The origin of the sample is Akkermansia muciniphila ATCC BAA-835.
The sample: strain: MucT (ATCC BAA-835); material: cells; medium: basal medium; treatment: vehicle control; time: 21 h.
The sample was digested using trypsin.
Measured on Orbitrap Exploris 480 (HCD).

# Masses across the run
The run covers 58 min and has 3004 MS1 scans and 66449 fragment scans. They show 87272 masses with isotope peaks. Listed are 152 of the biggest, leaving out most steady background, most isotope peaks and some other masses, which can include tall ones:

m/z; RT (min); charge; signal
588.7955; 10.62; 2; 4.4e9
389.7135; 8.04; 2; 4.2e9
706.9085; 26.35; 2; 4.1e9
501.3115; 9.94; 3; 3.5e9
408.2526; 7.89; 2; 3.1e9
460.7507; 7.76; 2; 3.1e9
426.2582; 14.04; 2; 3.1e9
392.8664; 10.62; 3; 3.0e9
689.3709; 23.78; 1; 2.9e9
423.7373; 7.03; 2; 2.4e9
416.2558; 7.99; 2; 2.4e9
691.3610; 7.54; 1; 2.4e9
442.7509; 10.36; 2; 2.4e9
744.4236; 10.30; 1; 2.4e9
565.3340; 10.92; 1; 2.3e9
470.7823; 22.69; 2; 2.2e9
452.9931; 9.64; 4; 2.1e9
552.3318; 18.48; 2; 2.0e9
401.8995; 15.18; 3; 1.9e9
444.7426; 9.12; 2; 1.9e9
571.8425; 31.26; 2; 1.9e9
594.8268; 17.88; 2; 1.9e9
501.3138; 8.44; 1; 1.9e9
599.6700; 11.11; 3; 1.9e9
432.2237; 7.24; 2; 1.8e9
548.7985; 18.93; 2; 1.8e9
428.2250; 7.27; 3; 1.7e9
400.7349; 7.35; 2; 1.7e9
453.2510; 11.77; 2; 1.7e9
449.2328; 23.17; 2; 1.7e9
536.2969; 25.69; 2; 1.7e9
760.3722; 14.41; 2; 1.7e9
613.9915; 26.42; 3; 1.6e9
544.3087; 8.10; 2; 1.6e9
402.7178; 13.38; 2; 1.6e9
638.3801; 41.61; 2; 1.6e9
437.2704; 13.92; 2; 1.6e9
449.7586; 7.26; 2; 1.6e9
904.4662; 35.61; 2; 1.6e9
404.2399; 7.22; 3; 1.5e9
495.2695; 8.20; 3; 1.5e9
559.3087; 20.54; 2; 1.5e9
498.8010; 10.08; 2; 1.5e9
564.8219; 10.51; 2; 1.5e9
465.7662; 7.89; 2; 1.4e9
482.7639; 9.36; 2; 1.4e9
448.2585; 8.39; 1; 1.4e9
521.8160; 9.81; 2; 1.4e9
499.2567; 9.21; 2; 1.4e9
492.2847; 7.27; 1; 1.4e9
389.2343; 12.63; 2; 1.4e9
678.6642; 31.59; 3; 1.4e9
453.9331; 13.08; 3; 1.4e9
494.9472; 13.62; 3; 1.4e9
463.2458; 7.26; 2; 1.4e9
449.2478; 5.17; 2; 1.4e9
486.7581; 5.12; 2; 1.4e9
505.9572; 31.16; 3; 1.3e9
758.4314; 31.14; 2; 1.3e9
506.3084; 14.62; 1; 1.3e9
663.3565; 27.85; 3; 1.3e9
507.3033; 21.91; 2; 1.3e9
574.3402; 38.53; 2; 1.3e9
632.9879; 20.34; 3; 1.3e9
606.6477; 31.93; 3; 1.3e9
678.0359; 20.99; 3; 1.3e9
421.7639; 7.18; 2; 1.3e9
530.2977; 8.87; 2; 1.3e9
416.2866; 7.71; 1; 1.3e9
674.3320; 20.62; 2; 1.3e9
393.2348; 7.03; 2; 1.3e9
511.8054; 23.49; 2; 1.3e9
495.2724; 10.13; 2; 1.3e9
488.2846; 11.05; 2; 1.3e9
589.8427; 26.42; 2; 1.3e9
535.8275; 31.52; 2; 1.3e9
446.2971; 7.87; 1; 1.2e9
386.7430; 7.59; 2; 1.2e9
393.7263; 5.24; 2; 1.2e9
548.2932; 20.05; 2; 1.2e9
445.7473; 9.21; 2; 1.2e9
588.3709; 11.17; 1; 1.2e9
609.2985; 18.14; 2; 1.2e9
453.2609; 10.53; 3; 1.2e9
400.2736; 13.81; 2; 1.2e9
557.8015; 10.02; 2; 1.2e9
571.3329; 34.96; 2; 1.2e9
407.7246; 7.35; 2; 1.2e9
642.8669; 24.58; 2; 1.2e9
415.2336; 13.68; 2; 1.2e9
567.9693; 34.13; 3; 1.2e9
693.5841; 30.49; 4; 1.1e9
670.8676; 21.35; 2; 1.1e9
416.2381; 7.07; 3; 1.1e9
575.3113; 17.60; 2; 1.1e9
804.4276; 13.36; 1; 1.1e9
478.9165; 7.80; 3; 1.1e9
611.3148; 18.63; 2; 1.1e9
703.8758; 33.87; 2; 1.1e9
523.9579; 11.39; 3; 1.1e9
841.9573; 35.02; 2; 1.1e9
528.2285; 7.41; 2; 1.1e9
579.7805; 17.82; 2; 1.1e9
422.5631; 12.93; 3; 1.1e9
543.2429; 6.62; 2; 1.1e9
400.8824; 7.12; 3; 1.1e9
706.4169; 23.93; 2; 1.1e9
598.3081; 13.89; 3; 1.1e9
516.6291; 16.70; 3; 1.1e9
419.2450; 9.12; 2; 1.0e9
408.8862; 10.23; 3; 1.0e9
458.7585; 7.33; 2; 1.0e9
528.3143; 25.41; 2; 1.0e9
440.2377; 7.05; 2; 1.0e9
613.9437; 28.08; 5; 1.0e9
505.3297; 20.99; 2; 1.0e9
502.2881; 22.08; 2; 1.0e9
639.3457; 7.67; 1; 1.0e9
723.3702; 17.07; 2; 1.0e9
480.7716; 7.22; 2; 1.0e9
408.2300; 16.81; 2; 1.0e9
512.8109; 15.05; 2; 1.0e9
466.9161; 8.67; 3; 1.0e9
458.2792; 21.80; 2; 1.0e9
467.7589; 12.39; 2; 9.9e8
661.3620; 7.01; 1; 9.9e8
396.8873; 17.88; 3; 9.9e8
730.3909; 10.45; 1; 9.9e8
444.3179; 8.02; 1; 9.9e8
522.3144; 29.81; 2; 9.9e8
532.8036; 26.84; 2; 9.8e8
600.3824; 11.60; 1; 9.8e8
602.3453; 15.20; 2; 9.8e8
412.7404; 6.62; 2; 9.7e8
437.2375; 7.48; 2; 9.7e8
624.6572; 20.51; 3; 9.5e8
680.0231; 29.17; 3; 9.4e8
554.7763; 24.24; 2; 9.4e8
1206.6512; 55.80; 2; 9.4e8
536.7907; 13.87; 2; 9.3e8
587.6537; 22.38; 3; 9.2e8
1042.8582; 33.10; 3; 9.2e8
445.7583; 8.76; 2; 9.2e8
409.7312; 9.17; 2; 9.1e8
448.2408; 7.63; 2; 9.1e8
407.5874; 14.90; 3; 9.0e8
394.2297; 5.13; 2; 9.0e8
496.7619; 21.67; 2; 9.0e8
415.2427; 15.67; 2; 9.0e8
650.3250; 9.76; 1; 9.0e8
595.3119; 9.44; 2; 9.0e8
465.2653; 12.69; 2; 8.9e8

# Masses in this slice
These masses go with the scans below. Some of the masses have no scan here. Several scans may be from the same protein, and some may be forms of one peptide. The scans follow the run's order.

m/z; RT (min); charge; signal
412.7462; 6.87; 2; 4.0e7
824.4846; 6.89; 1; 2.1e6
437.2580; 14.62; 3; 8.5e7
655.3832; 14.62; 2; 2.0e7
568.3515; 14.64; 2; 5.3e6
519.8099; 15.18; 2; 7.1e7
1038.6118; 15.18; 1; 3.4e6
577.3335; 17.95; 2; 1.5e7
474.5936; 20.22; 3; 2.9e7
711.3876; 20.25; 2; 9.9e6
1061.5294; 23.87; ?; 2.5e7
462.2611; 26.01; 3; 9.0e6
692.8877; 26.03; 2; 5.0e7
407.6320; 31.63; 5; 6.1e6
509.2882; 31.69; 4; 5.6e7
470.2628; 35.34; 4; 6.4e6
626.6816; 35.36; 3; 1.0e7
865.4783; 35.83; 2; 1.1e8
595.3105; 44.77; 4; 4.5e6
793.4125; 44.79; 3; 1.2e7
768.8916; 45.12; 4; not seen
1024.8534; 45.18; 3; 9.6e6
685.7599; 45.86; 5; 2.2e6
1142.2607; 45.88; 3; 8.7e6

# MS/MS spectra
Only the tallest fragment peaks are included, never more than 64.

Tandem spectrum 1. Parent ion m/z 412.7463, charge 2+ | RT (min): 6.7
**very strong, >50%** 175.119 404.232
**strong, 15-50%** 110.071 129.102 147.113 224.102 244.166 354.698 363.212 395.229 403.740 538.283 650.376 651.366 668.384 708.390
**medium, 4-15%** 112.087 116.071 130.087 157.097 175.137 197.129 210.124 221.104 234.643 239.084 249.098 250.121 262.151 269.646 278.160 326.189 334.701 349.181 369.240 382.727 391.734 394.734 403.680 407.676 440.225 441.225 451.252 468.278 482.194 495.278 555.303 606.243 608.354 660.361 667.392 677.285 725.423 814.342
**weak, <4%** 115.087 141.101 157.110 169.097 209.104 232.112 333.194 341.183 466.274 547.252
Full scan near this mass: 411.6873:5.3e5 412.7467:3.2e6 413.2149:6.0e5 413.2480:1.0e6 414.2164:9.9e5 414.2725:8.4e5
What each peak is:
175.119 y1 +R
468.278 y3 +HR
555.303 y4 +S
278.160 y4++
668.384 y5 +L
334.701 y5++
725.423 y6 +G
363.212 y6++
157.097 b2 +VG
650.376 b6
157.110 y1-H2O
451.252 y3-NH3
538.283 y4-NH3
269.646 y4-NH3++
651.366 y5-NH3
326.189 y5-NH3++
708.390 y6-NH3
354.698 y6-NH3++
129.102 a2
403.740 parent-H2O++
404.232 parent-NH3++
110.071 imm. H
112.087 imm. R-NH3
Leading candidate: VGLSHRR (prob. 99%)
From: ABC transporter related (Amuc_0335, B2UMW8)

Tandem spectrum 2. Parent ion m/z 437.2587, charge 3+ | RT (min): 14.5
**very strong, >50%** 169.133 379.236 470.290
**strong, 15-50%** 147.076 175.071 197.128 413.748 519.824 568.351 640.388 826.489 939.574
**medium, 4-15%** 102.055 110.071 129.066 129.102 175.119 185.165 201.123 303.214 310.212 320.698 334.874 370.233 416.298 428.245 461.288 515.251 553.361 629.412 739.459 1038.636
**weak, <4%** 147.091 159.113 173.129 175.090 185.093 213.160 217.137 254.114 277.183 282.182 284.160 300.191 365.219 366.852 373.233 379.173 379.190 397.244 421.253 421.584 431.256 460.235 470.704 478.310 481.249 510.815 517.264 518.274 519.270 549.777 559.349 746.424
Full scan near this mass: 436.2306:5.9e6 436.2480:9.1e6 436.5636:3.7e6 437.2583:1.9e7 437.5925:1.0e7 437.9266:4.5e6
What each peak is:
175.119 y1 +R
303.214 y2 +K
416.298 y3 +L
553.361 y4 +H
277.183 y4++
640.388 y5 +S
320.698 y5++
739.459 y6 +V
370.233 y6++
826.489 y7 +S
413.748 y7++
939.574 y8 +I
470.290 y8++
1038.636 y9 +V
519.824 y9++
568.351 y10++ +P
379.236 y10+++
175.071 b2 +SS
461.288 y8-H2O++
510.815 y9-H2O++
559.349 y10-H2O++
254.114 b3-H2O
147.076 a2
431.256 parent-H2O+++
169.133 internal PV-CO
173.129 internal IS-CO
185.093 internal SP
185.165 internal VI-CO
197.128 internal PV
201.123 internal IS
213.160 internal VI
282.182 internal VIS-H2O
284.160 internal SPV
300.191 internal VIS
310.212 internal PVI
397.244 internal SPVI
110.071 imm. H
Leading candidate: SSPVISVSHLKR (prob. 99%)
From: ABC transporter related (Amuc_0335, B2UMW8)

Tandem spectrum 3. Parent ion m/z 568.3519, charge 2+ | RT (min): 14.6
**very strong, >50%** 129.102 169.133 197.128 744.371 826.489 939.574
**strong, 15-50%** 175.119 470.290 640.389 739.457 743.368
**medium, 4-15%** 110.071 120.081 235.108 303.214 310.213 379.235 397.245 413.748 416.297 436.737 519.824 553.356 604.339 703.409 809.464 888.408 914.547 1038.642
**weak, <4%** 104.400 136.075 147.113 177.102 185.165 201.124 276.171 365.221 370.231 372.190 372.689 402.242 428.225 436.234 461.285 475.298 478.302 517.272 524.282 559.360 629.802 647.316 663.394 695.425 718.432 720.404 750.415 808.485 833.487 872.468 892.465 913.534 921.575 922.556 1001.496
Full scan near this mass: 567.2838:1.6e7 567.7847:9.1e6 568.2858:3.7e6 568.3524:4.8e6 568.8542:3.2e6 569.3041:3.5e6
Against scan 2, this peptide measures about 174.07 Da lighter. The two peak together, so the shorter may have broken off the longer in the ion source. The peaks in common include scan 2's y6, y6++, y7, y7++, y8, y8++, y9 and y9++.
What each peak is:
175.119 y1 +R
303.214 y2 +K
416.297 y3 +L
553.356 y4 +H
640.389 y5 +S
739.457 y6 +V
370.231 y6++
826.489 y7 +S
413.748 y7++
939.574 y8 +I
470.290 y8++
1038.642 y9 +V
519.824 y9++
197.128 b2 +PV
310.213 b3 +I
397.245 b4 +S
720.404 b7 +VSH
833.487 b8 +L
808.485 y7-H2O
809.464 y7-NH3
461.285 y8-H2O++
379.235 b4-H2O
478.302 b5-H2O
169.133 a2
201.124 internal IS
110.071 imm. H
Leading candidate: PVISVSHLKR (prob. 99%)
From: ABC transporter related (Amuc_0335, B2UMW8)

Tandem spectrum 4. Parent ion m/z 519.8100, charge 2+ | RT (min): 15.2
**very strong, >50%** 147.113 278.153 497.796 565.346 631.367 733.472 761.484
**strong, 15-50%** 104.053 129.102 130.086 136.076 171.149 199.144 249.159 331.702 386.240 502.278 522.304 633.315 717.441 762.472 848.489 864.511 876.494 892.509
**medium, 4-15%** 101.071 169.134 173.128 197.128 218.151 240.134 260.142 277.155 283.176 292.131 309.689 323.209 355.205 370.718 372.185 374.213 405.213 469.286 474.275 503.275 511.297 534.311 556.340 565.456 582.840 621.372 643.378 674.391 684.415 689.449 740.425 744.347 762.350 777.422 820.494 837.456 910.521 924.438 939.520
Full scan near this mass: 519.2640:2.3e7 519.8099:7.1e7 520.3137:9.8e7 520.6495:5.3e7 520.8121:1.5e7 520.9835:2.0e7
What each peak is:
147.113 y1 +K
278.153 y2 +M
474.275 y4 +PV
684.415 y6 +PL
469.286 y8++ +PR
355.205 b3 +TPR
565.346 b5 +PL
283.176 b5++
331.702 b6++ +P
892.509 b8 +VM
129.102 y1-H2O
130.086 y1-NH3
260.142 y2-H2O
864.511 a8
511.297 parent-NH3++
104.053 imm. M
Leading candidate: TPRPLPVMK (prob. 85%)
From: Thymidylate synthase (thyA, B2UP71)
Probably mixed in: VVVPPKGAAPSAVPAAK (3+), giving b2 199.144, y2 218.151, y4 386.240, y7 643.378, y8 740.425, y11 939.520

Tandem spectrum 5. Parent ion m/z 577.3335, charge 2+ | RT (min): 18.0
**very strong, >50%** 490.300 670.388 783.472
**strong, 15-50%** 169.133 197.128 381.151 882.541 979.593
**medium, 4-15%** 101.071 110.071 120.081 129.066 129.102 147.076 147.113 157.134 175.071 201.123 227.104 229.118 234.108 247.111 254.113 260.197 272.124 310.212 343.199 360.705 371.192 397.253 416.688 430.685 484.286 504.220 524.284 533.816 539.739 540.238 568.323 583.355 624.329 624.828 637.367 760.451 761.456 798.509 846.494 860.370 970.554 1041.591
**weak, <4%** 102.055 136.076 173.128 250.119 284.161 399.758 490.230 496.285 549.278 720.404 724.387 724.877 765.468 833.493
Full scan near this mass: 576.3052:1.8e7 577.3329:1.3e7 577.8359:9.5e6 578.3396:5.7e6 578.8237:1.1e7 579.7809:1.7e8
Against scan 2, this peptide measures about 156.10 Da lighter. Recurring here: that scan's b2. Moved by the same mass: that scan's y2 to 147.113 (y1 here), y3 to 260.197 (y2 here), y4 to 397.253 (y3 here), y6 to 583.355 (y5 here), y8 to 783.472 (y7 here).
What each peak is:
147.113 y1 +K
260.197 y2 +L
397.253 y3 +H
583.355 y5 +VS
783.472 y7 +IS
882.541 y8 +V
979.593 y9 +P
490.300 y9++
533.816 y10++ +S
175.071 b2 +SS
272.124 b3 +P
371.192 b4 +V
129.102 y1-H2O
765.468 y7-H2O
254.113 b3-H2O
147.076 a2
343.199 a4
568.323 parent-H2O++
169.133 internal PV-CO
173.128 internal IS-CO
197.128 internal PV
201.123 internal IS
284.161 internal SPV
310.212 internal PVI
110.071 imm. H
Leading candidate: SSPVISVSHLK (prob. 99%)
From: ABC transporter related (Amuc_0335, B2UMW8)

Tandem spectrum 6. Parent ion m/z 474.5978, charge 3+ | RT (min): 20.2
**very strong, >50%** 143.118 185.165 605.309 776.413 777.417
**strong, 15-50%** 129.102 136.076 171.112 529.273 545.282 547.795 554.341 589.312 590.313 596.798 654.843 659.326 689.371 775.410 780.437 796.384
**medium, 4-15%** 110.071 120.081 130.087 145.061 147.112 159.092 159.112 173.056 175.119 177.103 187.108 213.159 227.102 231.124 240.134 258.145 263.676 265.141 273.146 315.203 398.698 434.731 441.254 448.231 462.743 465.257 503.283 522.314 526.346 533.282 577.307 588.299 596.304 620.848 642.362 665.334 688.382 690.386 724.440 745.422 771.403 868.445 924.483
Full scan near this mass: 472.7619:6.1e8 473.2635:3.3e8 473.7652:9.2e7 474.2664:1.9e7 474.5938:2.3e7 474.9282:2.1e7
What each peak is:
175.119 y1 +R
448.231 y3 +WS
545.282 y4 +P
273.146 y4++
659.326 y5 +N
796.384 y6 +H
398.698 y6++
924.483 y7 +K
462.743 y7++
547.795 y9++ +GL
605.309 y10++ +D
654.843 y11++ +V
213.159 b2 +LV
596.304 y10-H2O++
596.798 y10-NH3++
185.165 a2
110.071 imm. H
159.092 imm. W
Leading candidate: LVDGLKHNPWSR (prob. 90%)
From: Thymidylate synthase (thyA, B2UP71)
Probably mixed in: VRGQIPELPQER (3+), giving b4 441.254, y4 529.273, b5 554.341, y6 771.403, b7 780.437, y7 868.445

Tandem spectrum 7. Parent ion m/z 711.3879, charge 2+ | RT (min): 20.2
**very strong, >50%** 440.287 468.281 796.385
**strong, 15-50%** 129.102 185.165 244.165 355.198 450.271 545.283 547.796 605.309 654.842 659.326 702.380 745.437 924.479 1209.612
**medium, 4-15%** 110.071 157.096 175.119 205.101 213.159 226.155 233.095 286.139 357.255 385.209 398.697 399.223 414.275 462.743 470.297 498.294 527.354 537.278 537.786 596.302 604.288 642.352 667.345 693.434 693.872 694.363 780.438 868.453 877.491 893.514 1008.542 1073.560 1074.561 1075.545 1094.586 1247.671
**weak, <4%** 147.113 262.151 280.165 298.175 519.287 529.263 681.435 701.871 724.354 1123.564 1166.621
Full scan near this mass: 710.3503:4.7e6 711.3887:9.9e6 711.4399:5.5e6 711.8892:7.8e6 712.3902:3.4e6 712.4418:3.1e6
Same neutral mass as scan 6, in a different charge state and at about the same time. The peaks in common include that scan's y5, y6, y6++, y7, y7++, y9++, y10++ and y11++.
What each peak is:
175.119 y1 +R
262.151 y2 +S
545.283 y4 +PW
659.326 y5 +N
796.385 y6 +H
398.697 y6++
924.479 y7 +K
462.743 y7++
519.287 y8++ +L
1094.586 y9 +G
547.796 y9++
1209.612 y10 +D
605.309 y10++
654.842 y11++ +V
213.159 b2 +LV
385.209 b4 +DG
498.294 b5 +L
877.491 b8 +KHN
596.302 y10-H2O++
745.437 b7-H2O
185.165 a2
470.297 a5
702.380 parent-H2O++
286.139 internal DGL
110.071 imm. H
Leading candidate: LVDGLKHNPWSR (prob. 99%)
From: Thymidylate synthase (thyA, B2UP71)
Probably mixed in: VRGQIPELPQER (2+), giving y5 642.352, b7 780.438, y7 868.453, b8 893.514, y10 1166.621, b11 1247.671

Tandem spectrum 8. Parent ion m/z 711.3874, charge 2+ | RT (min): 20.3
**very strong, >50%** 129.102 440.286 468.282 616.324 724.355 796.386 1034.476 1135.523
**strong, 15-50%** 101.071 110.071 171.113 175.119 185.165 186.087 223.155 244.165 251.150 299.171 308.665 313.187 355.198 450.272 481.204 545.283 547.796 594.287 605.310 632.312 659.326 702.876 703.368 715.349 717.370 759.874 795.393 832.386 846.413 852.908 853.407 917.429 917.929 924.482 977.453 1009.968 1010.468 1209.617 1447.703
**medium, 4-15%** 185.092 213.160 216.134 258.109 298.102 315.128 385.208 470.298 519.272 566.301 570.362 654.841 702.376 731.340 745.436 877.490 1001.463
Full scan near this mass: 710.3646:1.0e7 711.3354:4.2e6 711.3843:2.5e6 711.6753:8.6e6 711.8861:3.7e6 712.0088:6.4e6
Same precursor as scan 7 and at about the same time. Shared peaks include scan 7's y4, y5, y6, y7, y9++, y10, y10++ and y11++.
What each peak is:
175.119 y1 +R
545.283 y4 +PWS
659.326 y5 +N
796.386 y6 +H
924.482 y7 +K
547.796 y9++ +GL
1209.617 y10 +D
605.310 y10++
654.841 y11++ +V
213.160 b2 +LV
385.208 b4 +DG
877.490 b8
745.436 b7-H2O
185.165 a2
702.376 parent-H2O++
702.876 parent-NH3++
110.071 imm. H
Leading candidate: LVDGLKHNPWSR (prob. 99%)
From: Thymidylate synthase (thyA, B2UP71)
Probably mixed in: IGQEDAAPSKTGMETPACGLR (3+), giving b2 171.113, b3 299.171, y5 519.272, y6 616.324, y7 717.370, y8 846.413, y9 977.453, y10 1034.476, y11 1135.523, y14 1447.703

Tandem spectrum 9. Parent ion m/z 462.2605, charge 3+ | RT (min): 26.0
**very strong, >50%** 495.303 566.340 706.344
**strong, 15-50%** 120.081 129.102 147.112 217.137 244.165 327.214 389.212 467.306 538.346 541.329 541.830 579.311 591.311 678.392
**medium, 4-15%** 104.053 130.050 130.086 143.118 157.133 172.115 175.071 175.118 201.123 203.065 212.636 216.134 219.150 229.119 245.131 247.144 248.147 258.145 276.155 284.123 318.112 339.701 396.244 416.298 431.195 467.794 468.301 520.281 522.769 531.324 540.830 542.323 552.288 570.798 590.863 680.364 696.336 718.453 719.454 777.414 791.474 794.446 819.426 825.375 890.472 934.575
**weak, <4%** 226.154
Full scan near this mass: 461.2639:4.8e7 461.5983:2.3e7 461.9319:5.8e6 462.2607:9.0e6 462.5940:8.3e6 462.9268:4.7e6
What each peak is:
147.112 y1 +K
276.155 y2 +E
520.281 y4 +MI
591.311 y5 +A
706.344 y6 +D
819.426 y7 +L
890.472 y8 +A
327.214 b3 +RVA
212.636 b4++ +P
495.303 b5 +A
566.340 b6 +A
794.446 b8 +LD
129.102 y1-H2O
130.086 y1-NH3
258.145 y2-H2O
120.081 b2-NH3++
389.212 b8-NH3++
467.306 a5
538.346 a6
201.123 internal LD-CO
217.137 internal MI-CO
229.119 internal LD
245.131 internal MI
318.112 internal DAM
431.195 internal LDAM
104.053 imm. M
Leading candidate: RVAPAALDAMIEK (prob. 99%)
From: ABC transporter related (Amuc_0335, B2UMW8)

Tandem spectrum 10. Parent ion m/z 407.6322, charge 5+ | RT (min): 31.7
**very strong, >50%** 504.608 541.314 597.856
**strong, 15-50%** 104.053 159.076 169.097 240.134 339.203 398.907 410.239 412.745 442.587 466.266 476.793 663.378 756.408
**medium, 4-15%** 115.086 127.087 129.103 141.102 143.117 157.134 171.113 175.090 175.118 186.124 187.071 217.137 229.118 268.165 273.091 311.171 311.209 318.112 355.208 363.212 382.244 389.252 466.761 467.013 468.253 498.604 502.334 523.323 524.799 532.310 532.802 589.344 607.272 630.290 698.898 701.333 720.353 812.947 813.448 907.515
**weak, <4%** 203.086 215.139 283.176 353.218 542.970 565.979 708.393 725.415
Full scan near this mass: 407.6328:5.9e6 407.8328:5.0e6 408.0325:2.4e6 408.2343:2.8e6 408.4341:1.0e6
Relative to scan 1, this peptide measures about 1209.65 Da heavier. Shared peaks include scan 1's y1, y6 and y6++.
What each peak is:
175.118 y1 +R
725.415 y6
363.212 y6++
412.745 y7++ +V
476.793 y8++ +K
541.314 y9++ +E
597.856 y10++ +I
398.907 y10+++
663.378 y11++ +M
442.587 y11+++
698.898 y12++ +A
466.266 y12+++
756.408 y13++ +D
504.608 y13+++
812.947 y14++ +L
565.979 y15+++ +A
171.113 b2 +VA
268.165 b3 +P
339.203 b4 +A
410.239 b5 +A
523.323 b6 +L
708.393 y6-NH3
532.310 y9-H2O++
532.802 y9-NH3++
589.344 y10-NH3++
143.117 a2
311.209 a4
382.244 a5
141.102 internal AP-CO
159.076 internal DA-CO
169.097 internal AP
175.090 internal AM-CO
187.071 internal DA
203.086 internal AM
229.118 internal LD
240.134 internal APA
311.171 internal APAA
318.112 internal DAM
353.218 internal PAAL
104.053 imm. M
813.448 y14++ isotope
Leading candidate: VAPAALDAMIEKVGLSHRR (prob. 99%)
From: ABC transporter related (Amuc_0335, B2UMW8)

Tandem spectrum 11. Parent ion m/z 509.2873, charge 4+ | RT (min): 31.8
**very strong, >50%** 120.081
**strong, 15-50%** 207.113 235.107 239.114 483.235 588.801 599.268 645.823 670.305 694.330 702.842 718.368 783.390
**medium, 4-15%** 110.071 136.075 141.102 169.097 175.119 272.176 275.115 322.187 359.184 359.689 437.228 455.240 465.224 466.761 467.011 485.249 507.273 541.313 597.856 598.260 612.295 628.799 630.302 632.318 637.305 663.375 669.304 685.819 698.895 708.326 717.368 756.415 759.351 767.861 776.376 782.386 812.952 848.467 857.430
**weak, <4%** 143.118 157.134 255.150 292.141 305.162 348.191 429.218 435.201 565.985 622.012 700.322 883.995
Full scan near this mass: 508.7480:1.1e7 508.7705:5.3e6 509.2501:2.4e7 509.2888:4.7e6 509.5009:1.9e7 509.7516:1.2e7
The same neutral mass as scan 10, at another charge and at about the same time. Recurring here: that scan's y1, y9++, y10++, y11++, y12++, y13++, y14++ and y15+++.
What each peak is:
175.119 y1 +R
541.313 y9++
597.856 y10++ +I
663.375 y11++ +M
698.895 y12++ +A
756.415 y13++ +D
812.952 y14++ +L
848.467 y15++ +A
565.985 y15+++
883.995 y16++ +A
622.012 y17+++ +P
466.761 y17++++
143.118 a2
110.071 imm. H
467.011 y17++++ isotope
Leading candidate: VAPAALDAMIEKVGLSHRR (prob. 90%)
From: ABC transporter related (Amuc_0335, B2UMW8)
Probably mixed in: HTPFFNNYRPQFYFR (4+), giving b2 239.114, y2 322.187, b4 483.235, y3 485.249, b5 630.302, y4 632.318, y6 857.430

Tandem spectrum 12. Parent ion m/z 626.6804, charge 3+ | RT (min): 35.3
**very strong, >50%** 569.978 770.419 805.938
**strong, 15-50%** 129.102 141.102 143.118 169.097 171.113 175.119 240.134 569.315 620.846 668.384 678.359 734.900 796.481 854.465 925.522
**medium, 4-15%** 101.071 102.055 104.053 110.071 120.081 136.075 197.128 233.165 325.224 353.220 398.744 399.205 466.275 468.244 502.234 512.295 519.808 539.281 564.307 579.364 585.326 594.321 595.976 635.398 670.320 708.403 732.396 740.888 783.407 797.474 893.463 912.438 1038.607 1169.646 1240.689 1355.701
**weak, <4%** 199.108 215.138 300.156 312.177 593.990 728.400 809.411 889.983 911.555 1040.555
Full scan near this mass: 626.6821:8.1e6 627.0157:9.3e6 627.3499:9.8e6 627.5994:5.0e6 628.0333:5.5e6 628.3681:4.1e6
Against scan 11, the neutral mass is about 156.10 Da lighter. Recurring here: that scan's y1. Moved by the same mass, divided by the ion's charge: that scan's y10++ to 519.808 (y9++ here), y11++ to 585.326 (y10++ here), y12++ to 620.846 (y11++ here), y13++ to 678.359 (y12++ here), y14++ to 734.900 (y13++ here).
What each peak is:
175.119 y1 +R
312.177 y2 +H
512.295 y4 +LS
569.315 y5 +G
668.384 y6 +V
796.481 y7 +K
398.744 y7++
925.522 y8 +E
1038.607 y9 +I
519.808 y9++
1169.646 y10 +M
585.326 y10++
1240.689 y11 +A
620.846 y11++
1355.701 y12 +D
678.359 y12++
734.900 y13++ +L
770.419 y14++ +A
805.938 y15++ +A
854.465 y16++ +P
569.978 y16+++
889.983 y17++ +A
171.113 b2 +VA
143.118 a2
141.102 internal AP-CO
169.097 internal AP
240.134 internal APA
300.156 internal ALD
353.220 internal PAAL
468.244 internal PAALD
539.281 internal PAALDA
102.055 imm. E
104.053 imm. M
110.071 imm. H
Leading candidate: VAPAALDAMIEKVGLSHR (prob. 99%)
From: ABC transporter related (Amuc_0335, B2UMW8)

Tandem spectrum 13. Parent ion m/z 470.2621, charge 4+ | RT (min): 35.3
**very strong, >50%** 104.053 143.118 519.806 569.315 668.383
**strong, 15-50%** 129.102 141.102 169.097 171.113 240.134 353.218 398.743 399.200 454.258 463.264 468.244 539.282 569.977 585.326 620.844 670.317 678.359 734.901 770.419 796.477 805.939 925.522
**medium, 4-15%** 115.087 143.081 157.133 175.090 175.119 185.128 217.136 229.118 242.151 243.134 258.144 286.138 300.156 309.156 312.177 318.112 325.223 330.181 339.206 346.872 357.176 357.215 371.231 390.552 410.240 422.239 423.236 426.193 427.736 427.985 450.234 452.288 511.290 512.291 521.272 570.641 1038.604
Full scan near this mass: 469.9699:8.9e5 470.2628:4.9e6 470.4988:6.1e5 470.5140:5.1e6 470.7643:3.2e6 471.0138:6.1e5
Same neutral mass as scan 12, at another charge and at about the same time. Shared peaks include scan 12's y9++, y10++, y11++, y12++, y13++, y14++, y15++ and y16+++.
What each peak is:
175.119 y1 +R
312.177 y2 +H
512.291 y4 +LS
569.315 y5 +G
668.383 y6 +V
796.477 y7 +K
398.743 y7++
925.522 y8 +E
463.264 y8++
1038.604 y9 +I
519.806 y9++
346.872 y9+++
585.326 y10++ +M
390.552 y10+++
620.844 y11++ +A
678.359 y12++ +D
734.901 y13++ +L
770.419 y14++ +A
805.939 y15++ +A
569.977 y16+++ +P
427.736 y16++++
171.113 b2 +VA
339.206 b4 +PA
410.240 b5 +A
454.258 y8-H2O++
511.290 y9-NH3++
143.118 a2
115.087 internal AA-CO
141.102 internal AP-CO
143.081 internal AA
157.133 internal AL-CO
169.097 internal AP
185.128 internal AL
229.118 internal LD
240.134 internal APA
243.134 internal IE
258.144 internal EK
300.156 internal ALD
318.112 internal DAM
353.218 internal PAAL
357.215 internal EKV
371.231 internal IEK
468.244 internal PAALD
539.282 internal PAALDA
104.053 imm. M
427.985 y16++++ isotope
Leading candidate: VAPAALDAMIEKVGLSHR (prob. 99%)
From: ABC transporter related (Amuc_0335, B2UMW8)

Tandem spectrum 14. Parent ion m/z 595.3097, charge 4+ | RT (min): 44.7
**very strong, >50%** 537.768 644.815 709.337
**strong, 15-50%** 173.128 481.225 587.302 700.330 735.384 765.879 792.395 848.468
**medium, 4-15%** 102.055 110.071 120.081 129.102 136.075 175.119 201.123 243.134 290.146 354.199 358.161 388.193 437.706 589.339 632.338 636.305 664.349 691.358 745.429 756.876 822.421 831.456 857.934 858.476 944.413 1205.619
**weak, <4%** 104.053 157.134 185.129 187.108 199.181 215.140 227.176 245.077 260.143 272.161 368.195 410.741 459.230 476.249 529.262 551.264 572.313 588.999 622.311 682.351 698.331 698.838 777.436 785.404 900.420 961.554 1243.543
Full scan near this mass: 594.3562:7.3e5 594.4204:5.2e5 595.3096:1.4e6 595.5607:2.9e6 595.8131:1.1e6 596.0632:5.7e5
What each peak is:
175.119 y1 +R
290.146 y2 +D
437.706 y8++
481.225 y9++ +S
537.768 y10++ +L
587.302 y11++ +V
644.815 y12++ +D
709.337 y13++ +E
765.879 y14++ +L
822.421 y15++ +L
857.934 y16++ +A
260.143 b2 +MK
551.264 b4 +QY
664.349 b5 +L
735.384 b6 +A
368.195 b6++
848.468 b7 +L
961.554 b8 +L
1205.619 b10 +ED
944.413 y9-NH3
636.305 y12-NH3++
700.330 y13-H2O++
756.876 y14-H2O++
157.134 internal LA-CO
173.128 internal LS-CO
185.129 internal LA
199.181 internal LL-CO
201.123 internal LS
215.140 internal LE-CO
227.176 internal LL
243.134 internal LE
245.077 internal ED
358.161 internal LED
476.249 internal QYLA
102.055 imm. E
104.053 imm. M
136.075 imm. Y
Leading candidate: MKQYLALLEDVLSNGAGREDR (prob. 99%)
From: Thymidylate synthase (thyA, B2UP71)

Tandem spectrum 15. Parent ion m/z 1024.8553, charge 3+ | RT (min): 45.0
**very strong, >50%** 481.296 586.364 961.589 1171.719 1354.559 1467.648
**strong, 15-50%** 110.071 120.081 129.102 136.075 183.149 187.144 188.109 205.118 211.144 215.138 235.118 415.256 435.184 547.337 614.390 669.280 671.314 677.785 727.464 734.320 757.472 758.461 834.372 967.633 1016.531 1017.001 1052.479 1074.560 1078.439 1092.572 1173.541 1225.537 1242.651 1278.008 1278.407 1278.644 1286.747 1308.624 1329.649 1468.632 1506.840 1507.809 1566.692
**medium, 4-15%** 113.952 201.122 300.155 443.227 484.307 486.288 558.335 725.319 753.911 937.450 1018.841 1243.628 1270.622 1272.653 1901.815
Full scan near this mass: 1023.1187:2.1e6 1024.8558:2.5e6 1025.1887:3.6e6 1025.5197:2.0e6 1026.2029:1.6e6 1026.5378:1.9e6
What each peak is:
205.118 y2 +SV
415.256 y4 +PI
486.288 y5 +A
614.390 y6 +K
727.464 y7 +I
961.589 y9 +PH
481.296 y9++
1171.719 y11 +PL
586.364 y11++
1286.747 y12 +D
1506.840 y14 +GY
753.911 y14++
215.138 b2 +TI
671.314 b6
834.372 b7 +Y
1078.439 b9 +ED
1225.537 b10 +F
1354.559 b11 +E
677.785 b11++
1467.648 b12 +L
734.320 b12++
1566.692 b13 +V
1901.815 b16 +GYD
1173.541 b20++
1329.649 b23++ +IKA
725.319 b12-H2O++
187.144 a2
1018.841 parent-H2O+++
183.149 internal PL-CO
201.122 internal IS
211.144 internal PL
235.118 internal PH
435.184 internal VGYD
547.337 internal PHIKA
110.071 imm. H
120.081 imm. F
136.075 imm. Y
Leading candidate: TIDGFHYEDFELVGYDPLPHIKAPISV (prob. 99%)
From: Thymidylate synthase (thyA, B2UP71)

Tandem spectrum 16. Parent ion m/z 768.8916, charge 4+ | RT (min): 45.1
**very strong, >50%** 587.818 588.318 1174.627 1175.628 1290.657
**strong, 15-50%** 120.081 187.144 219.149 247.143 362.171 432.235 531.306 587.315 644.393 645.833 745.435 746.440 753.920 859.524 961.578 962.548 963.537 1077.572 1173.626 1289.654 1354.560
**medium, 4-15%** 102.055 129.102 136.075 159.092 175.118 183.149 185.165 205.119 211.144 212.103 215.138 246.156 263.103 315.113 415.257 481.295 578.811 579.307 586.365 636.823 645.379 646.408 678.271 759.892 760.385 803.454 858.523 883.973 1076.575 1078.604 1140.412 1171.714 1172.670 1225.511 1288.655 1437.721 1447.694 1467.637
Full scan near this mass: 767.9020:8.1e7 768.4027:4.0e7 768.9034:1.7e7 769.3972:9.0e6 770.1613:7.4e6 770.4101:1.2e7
Same neutral mass as scan 15, in a different charge state and at about the same time. Shared peaks include that scan's b12, y2, y4, y9, y9++, y11, y11++ and y14++.
What each peak is:
205.119 y2 +SV
415.257 y4 +PI
961.578 y9
481.295 y9++
1171.714 y11 +PL
586.365 y11++
753.920 y14++ +GYD
803.454 y15++ +V
215.138 b2 +TI
1225.511 b10
1354.560 b11 +E
1467.637 b12 +L
187.144 a2
102.055 imm. E
120.081 imm. F
136.075 imm. Y
Leading candidate: TIDGFHYEDFELVGYDPLPHIKAPISV (prob. 90%)
From: Thymidylate synthase (thyA, B2UP71)
Probably mixed in: VFDPNCLTIVWAR (2+), giving y1 175.118, y2 246.156, b2 247.143, b3 362.171, y3 432.235, y4 531.306, y6 745.435, y7 858.523

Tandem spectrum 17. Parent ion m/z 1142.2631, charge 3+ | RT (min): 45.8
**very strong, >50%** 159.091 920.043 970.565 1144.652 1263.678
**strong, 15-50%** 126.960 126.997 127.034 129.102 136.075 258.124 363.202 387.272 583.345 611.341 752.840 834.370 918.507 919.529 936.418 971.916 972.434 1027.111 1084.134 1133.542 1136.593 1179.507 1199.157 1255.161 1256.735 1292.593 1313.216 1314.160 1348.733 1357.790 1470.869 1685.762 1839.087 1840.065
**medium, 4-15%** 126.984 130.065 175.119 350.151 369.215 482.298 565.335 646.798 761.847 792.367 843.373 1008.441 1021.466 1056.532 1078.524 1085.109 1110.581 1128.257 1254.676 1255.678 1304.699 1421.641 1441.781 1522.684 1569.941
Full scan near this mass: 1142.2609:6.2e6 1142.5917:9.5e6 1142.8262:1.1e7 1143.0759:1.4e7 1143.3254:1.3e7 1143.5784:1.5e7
What each peak is:
175.119 y1 +R
611.341 y12++
1110.581 y22++
1304.699 b11
1136.593 parent-NH3+++
136.075 imm. Y
Leading candidate: MKQYLALLEDVLSNGAGREDRTGTGTIGVFGR (prob. 60%)
From: Thymidylate synthase (thyA, B2UP71), if the peptide is right

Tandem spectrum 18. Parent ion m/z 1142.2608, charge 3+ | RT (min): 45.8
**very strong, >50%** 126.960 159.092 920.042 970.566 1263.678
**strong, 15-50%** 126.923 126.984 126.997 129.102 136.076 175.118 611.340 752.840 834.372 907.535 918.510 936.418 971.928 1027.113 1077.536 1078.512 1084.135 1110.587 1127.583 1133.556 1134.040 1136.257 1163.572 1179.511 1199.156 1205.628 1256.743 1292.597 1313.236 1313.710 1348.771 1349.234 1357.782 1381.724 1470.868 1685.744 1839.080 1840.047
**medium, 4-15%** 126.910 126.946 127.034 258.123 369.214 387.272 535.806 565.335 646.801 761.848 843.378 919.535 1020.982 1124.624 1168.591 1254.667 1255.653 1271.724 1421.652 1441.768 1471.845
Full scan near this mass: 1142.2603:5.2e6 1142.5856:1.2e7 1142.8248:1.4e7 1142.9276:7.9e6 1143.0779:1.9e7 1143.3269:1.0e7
Compared with scan 14, the neutral mass is about 1046.55 Da heavier. Recurring here: scan 14's b10 and y1. Moved by the same mass, divided by the ion's charge: scan 14's y11++ to 1110.587 (y22++ here).
What each peak is:
175.118 y1 +R
611.340 y12++
1110.587 y22++
1205.628 b10
1136.257 parent-H2O+++
136.076 imm. Y
Leading candidate: MKQYLALLEDVLSNGAGREDRTGTGTIGVFGR (prob. 60%)
From: Thymidylate synthase (thyA, B2UP71), if the peptide is right

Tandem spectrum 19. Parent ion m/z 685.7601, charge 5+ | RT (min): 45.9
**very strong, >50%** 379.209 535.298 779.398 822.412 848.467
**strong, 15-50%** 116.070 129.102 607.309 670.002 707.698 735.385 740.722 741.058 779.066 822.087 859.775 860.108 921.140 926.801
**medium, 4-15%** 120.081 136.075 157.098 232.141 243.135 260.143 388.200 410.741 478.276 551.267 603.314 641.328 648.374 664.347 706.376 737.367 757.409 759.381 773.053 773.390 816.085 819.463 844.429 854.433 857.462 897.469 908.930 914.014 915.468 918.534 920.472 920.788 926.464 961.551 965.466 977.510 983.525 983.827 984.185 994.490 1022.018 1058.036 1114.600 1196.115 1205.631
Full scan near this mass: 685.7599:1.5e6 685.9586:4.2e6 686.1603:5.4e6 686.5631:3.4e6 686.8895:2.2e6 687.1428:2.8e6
Against scan 14, this peptide measures about 1046.55 Da heavier. The peaks in common include that scan's b2, b4, b5, b6, b7, b8 and b10.
What each peak is:
232.141 y2 +GR
379.209 y3 +F
478.276 y4 +V
535.298 y5 +G
648.374 y6 +I
670.002 y20+++
707.698 y21+++ +L
740.722 y22+++ +V
779.066 y23+++ +D
822.087 y24+++ +E
859.775 y25+++ +L
897.469 y26+++ +L
921.140 y27+++ +A
260.143 b2 +MK
388.200 b3 +Q
551.267 b4 +Y
664.347 b5 +L
735.385 b6 +A
848.467 b7 +L
961.551 b8 +L
1205.631 b10 +ED
603.314 b10++
926.464 b26+++
129.102 internal GV-CO
157.098 internal GV
243.135 internal LE
120.081 imm. F
136.075 imm. Y
741.058 y22+++ isotope
779.398 y23+++ isotope
860.108 y25+++ isotope
926.801 b26+++ isotope
Leading candidate: MKQYLALLEDVLSNGAGREDRTGTGTIGVFGR (prob. 99%)
From: Thymidylate synthase (thyA, B2UP71)

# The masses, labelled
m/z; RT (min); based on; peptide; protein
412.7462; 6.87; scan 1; VGLSHRR; ABC transporter related (B2UMW8)
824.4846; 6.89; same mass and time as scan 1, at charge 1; VGLSHRR; ABC transporter related (B2UMW8)
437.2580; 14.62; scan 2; SSPVISVSHLKR; ABC transporter related (B2UMW8)
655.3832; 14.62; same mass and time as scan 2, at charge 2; SSPVISVSHLKR; ABC transporter related (B2UMW8)
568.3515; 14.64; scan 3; PVISVSHLKR; ABC transporter related (B2UMW8)
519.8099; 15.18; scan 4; TPRPLPVMK; thyA
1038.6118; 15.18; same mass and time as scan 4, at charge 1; TPRPLPVMK; thyA
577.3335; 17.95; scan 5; SSPVISVSHLK; ABC transporter related (B2UMW8)
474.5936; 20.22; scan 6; LVDGLKHNPWSR; thyA
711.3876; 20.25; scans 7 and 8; LVDGLKHNPWSR; thyA
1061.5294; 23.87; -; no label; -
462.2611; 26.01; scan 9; RVAPAALDAMIEK; ABC transporter related (B2UMW8)
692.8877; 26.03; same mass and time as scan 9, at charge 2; RVAPAALDAMIEK; ABC transporter related (B2UMW8)
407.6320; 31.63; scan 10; VAPAALDAMIEKVGLSHRR; ABC transporter related (B2UMW8)
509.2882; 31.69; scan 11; VAPAALDAMIEKVGLSHRR; ABC transporter related (B2UMW8)
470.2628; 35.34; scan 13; VAPAALDAMIEKVGLSHR; ABC transporter related (B2UMW8)
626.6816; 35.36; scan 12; VAPAALDAMIEKVGLSHR; ABC transporter related (B2UMW8)
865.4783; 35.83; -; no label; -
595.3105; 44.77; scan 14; MKQYLALLEDVLSNGAGREDR; thyA
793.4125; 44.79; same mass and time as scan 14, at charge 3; MKQYLALLEDVLSNGAGREDR; thyA
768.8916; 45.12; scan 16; TIDGFHYEDFELVGYDPLPHIKAPISV; thyA
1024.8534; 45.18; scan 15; TIDGFHYEDFELVGYDPLPHIKAPISV; thyA
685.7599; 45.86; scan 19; MKQYLALLEDVLSNGAGREDRTGTGTIGVFGR; thyA
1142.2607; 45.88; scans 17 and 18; MKQYLALLEDVLSNGAGREDRTGTGTIGVFGR (uncertain); thyA, if the peptide is right

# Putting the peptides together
- Scans 1, 2, 3, 5, 9, 10, 11, 12 and 13: 7 peptides of ABC transporter related (Amuc_0335, B2UMW8). These scans cover residues 2-13 and 118-137 of its 248 residues.
- Scans 4, 6, 7, 8, 14, 15, 16 and 19: 5 peptides of Thymidylate synthase (thyA, B2UP71). These scans cover residues 1-32, 115-126, 230-238 and 245-271 of its 271 residues. Scans 17 and 18 may belong here too.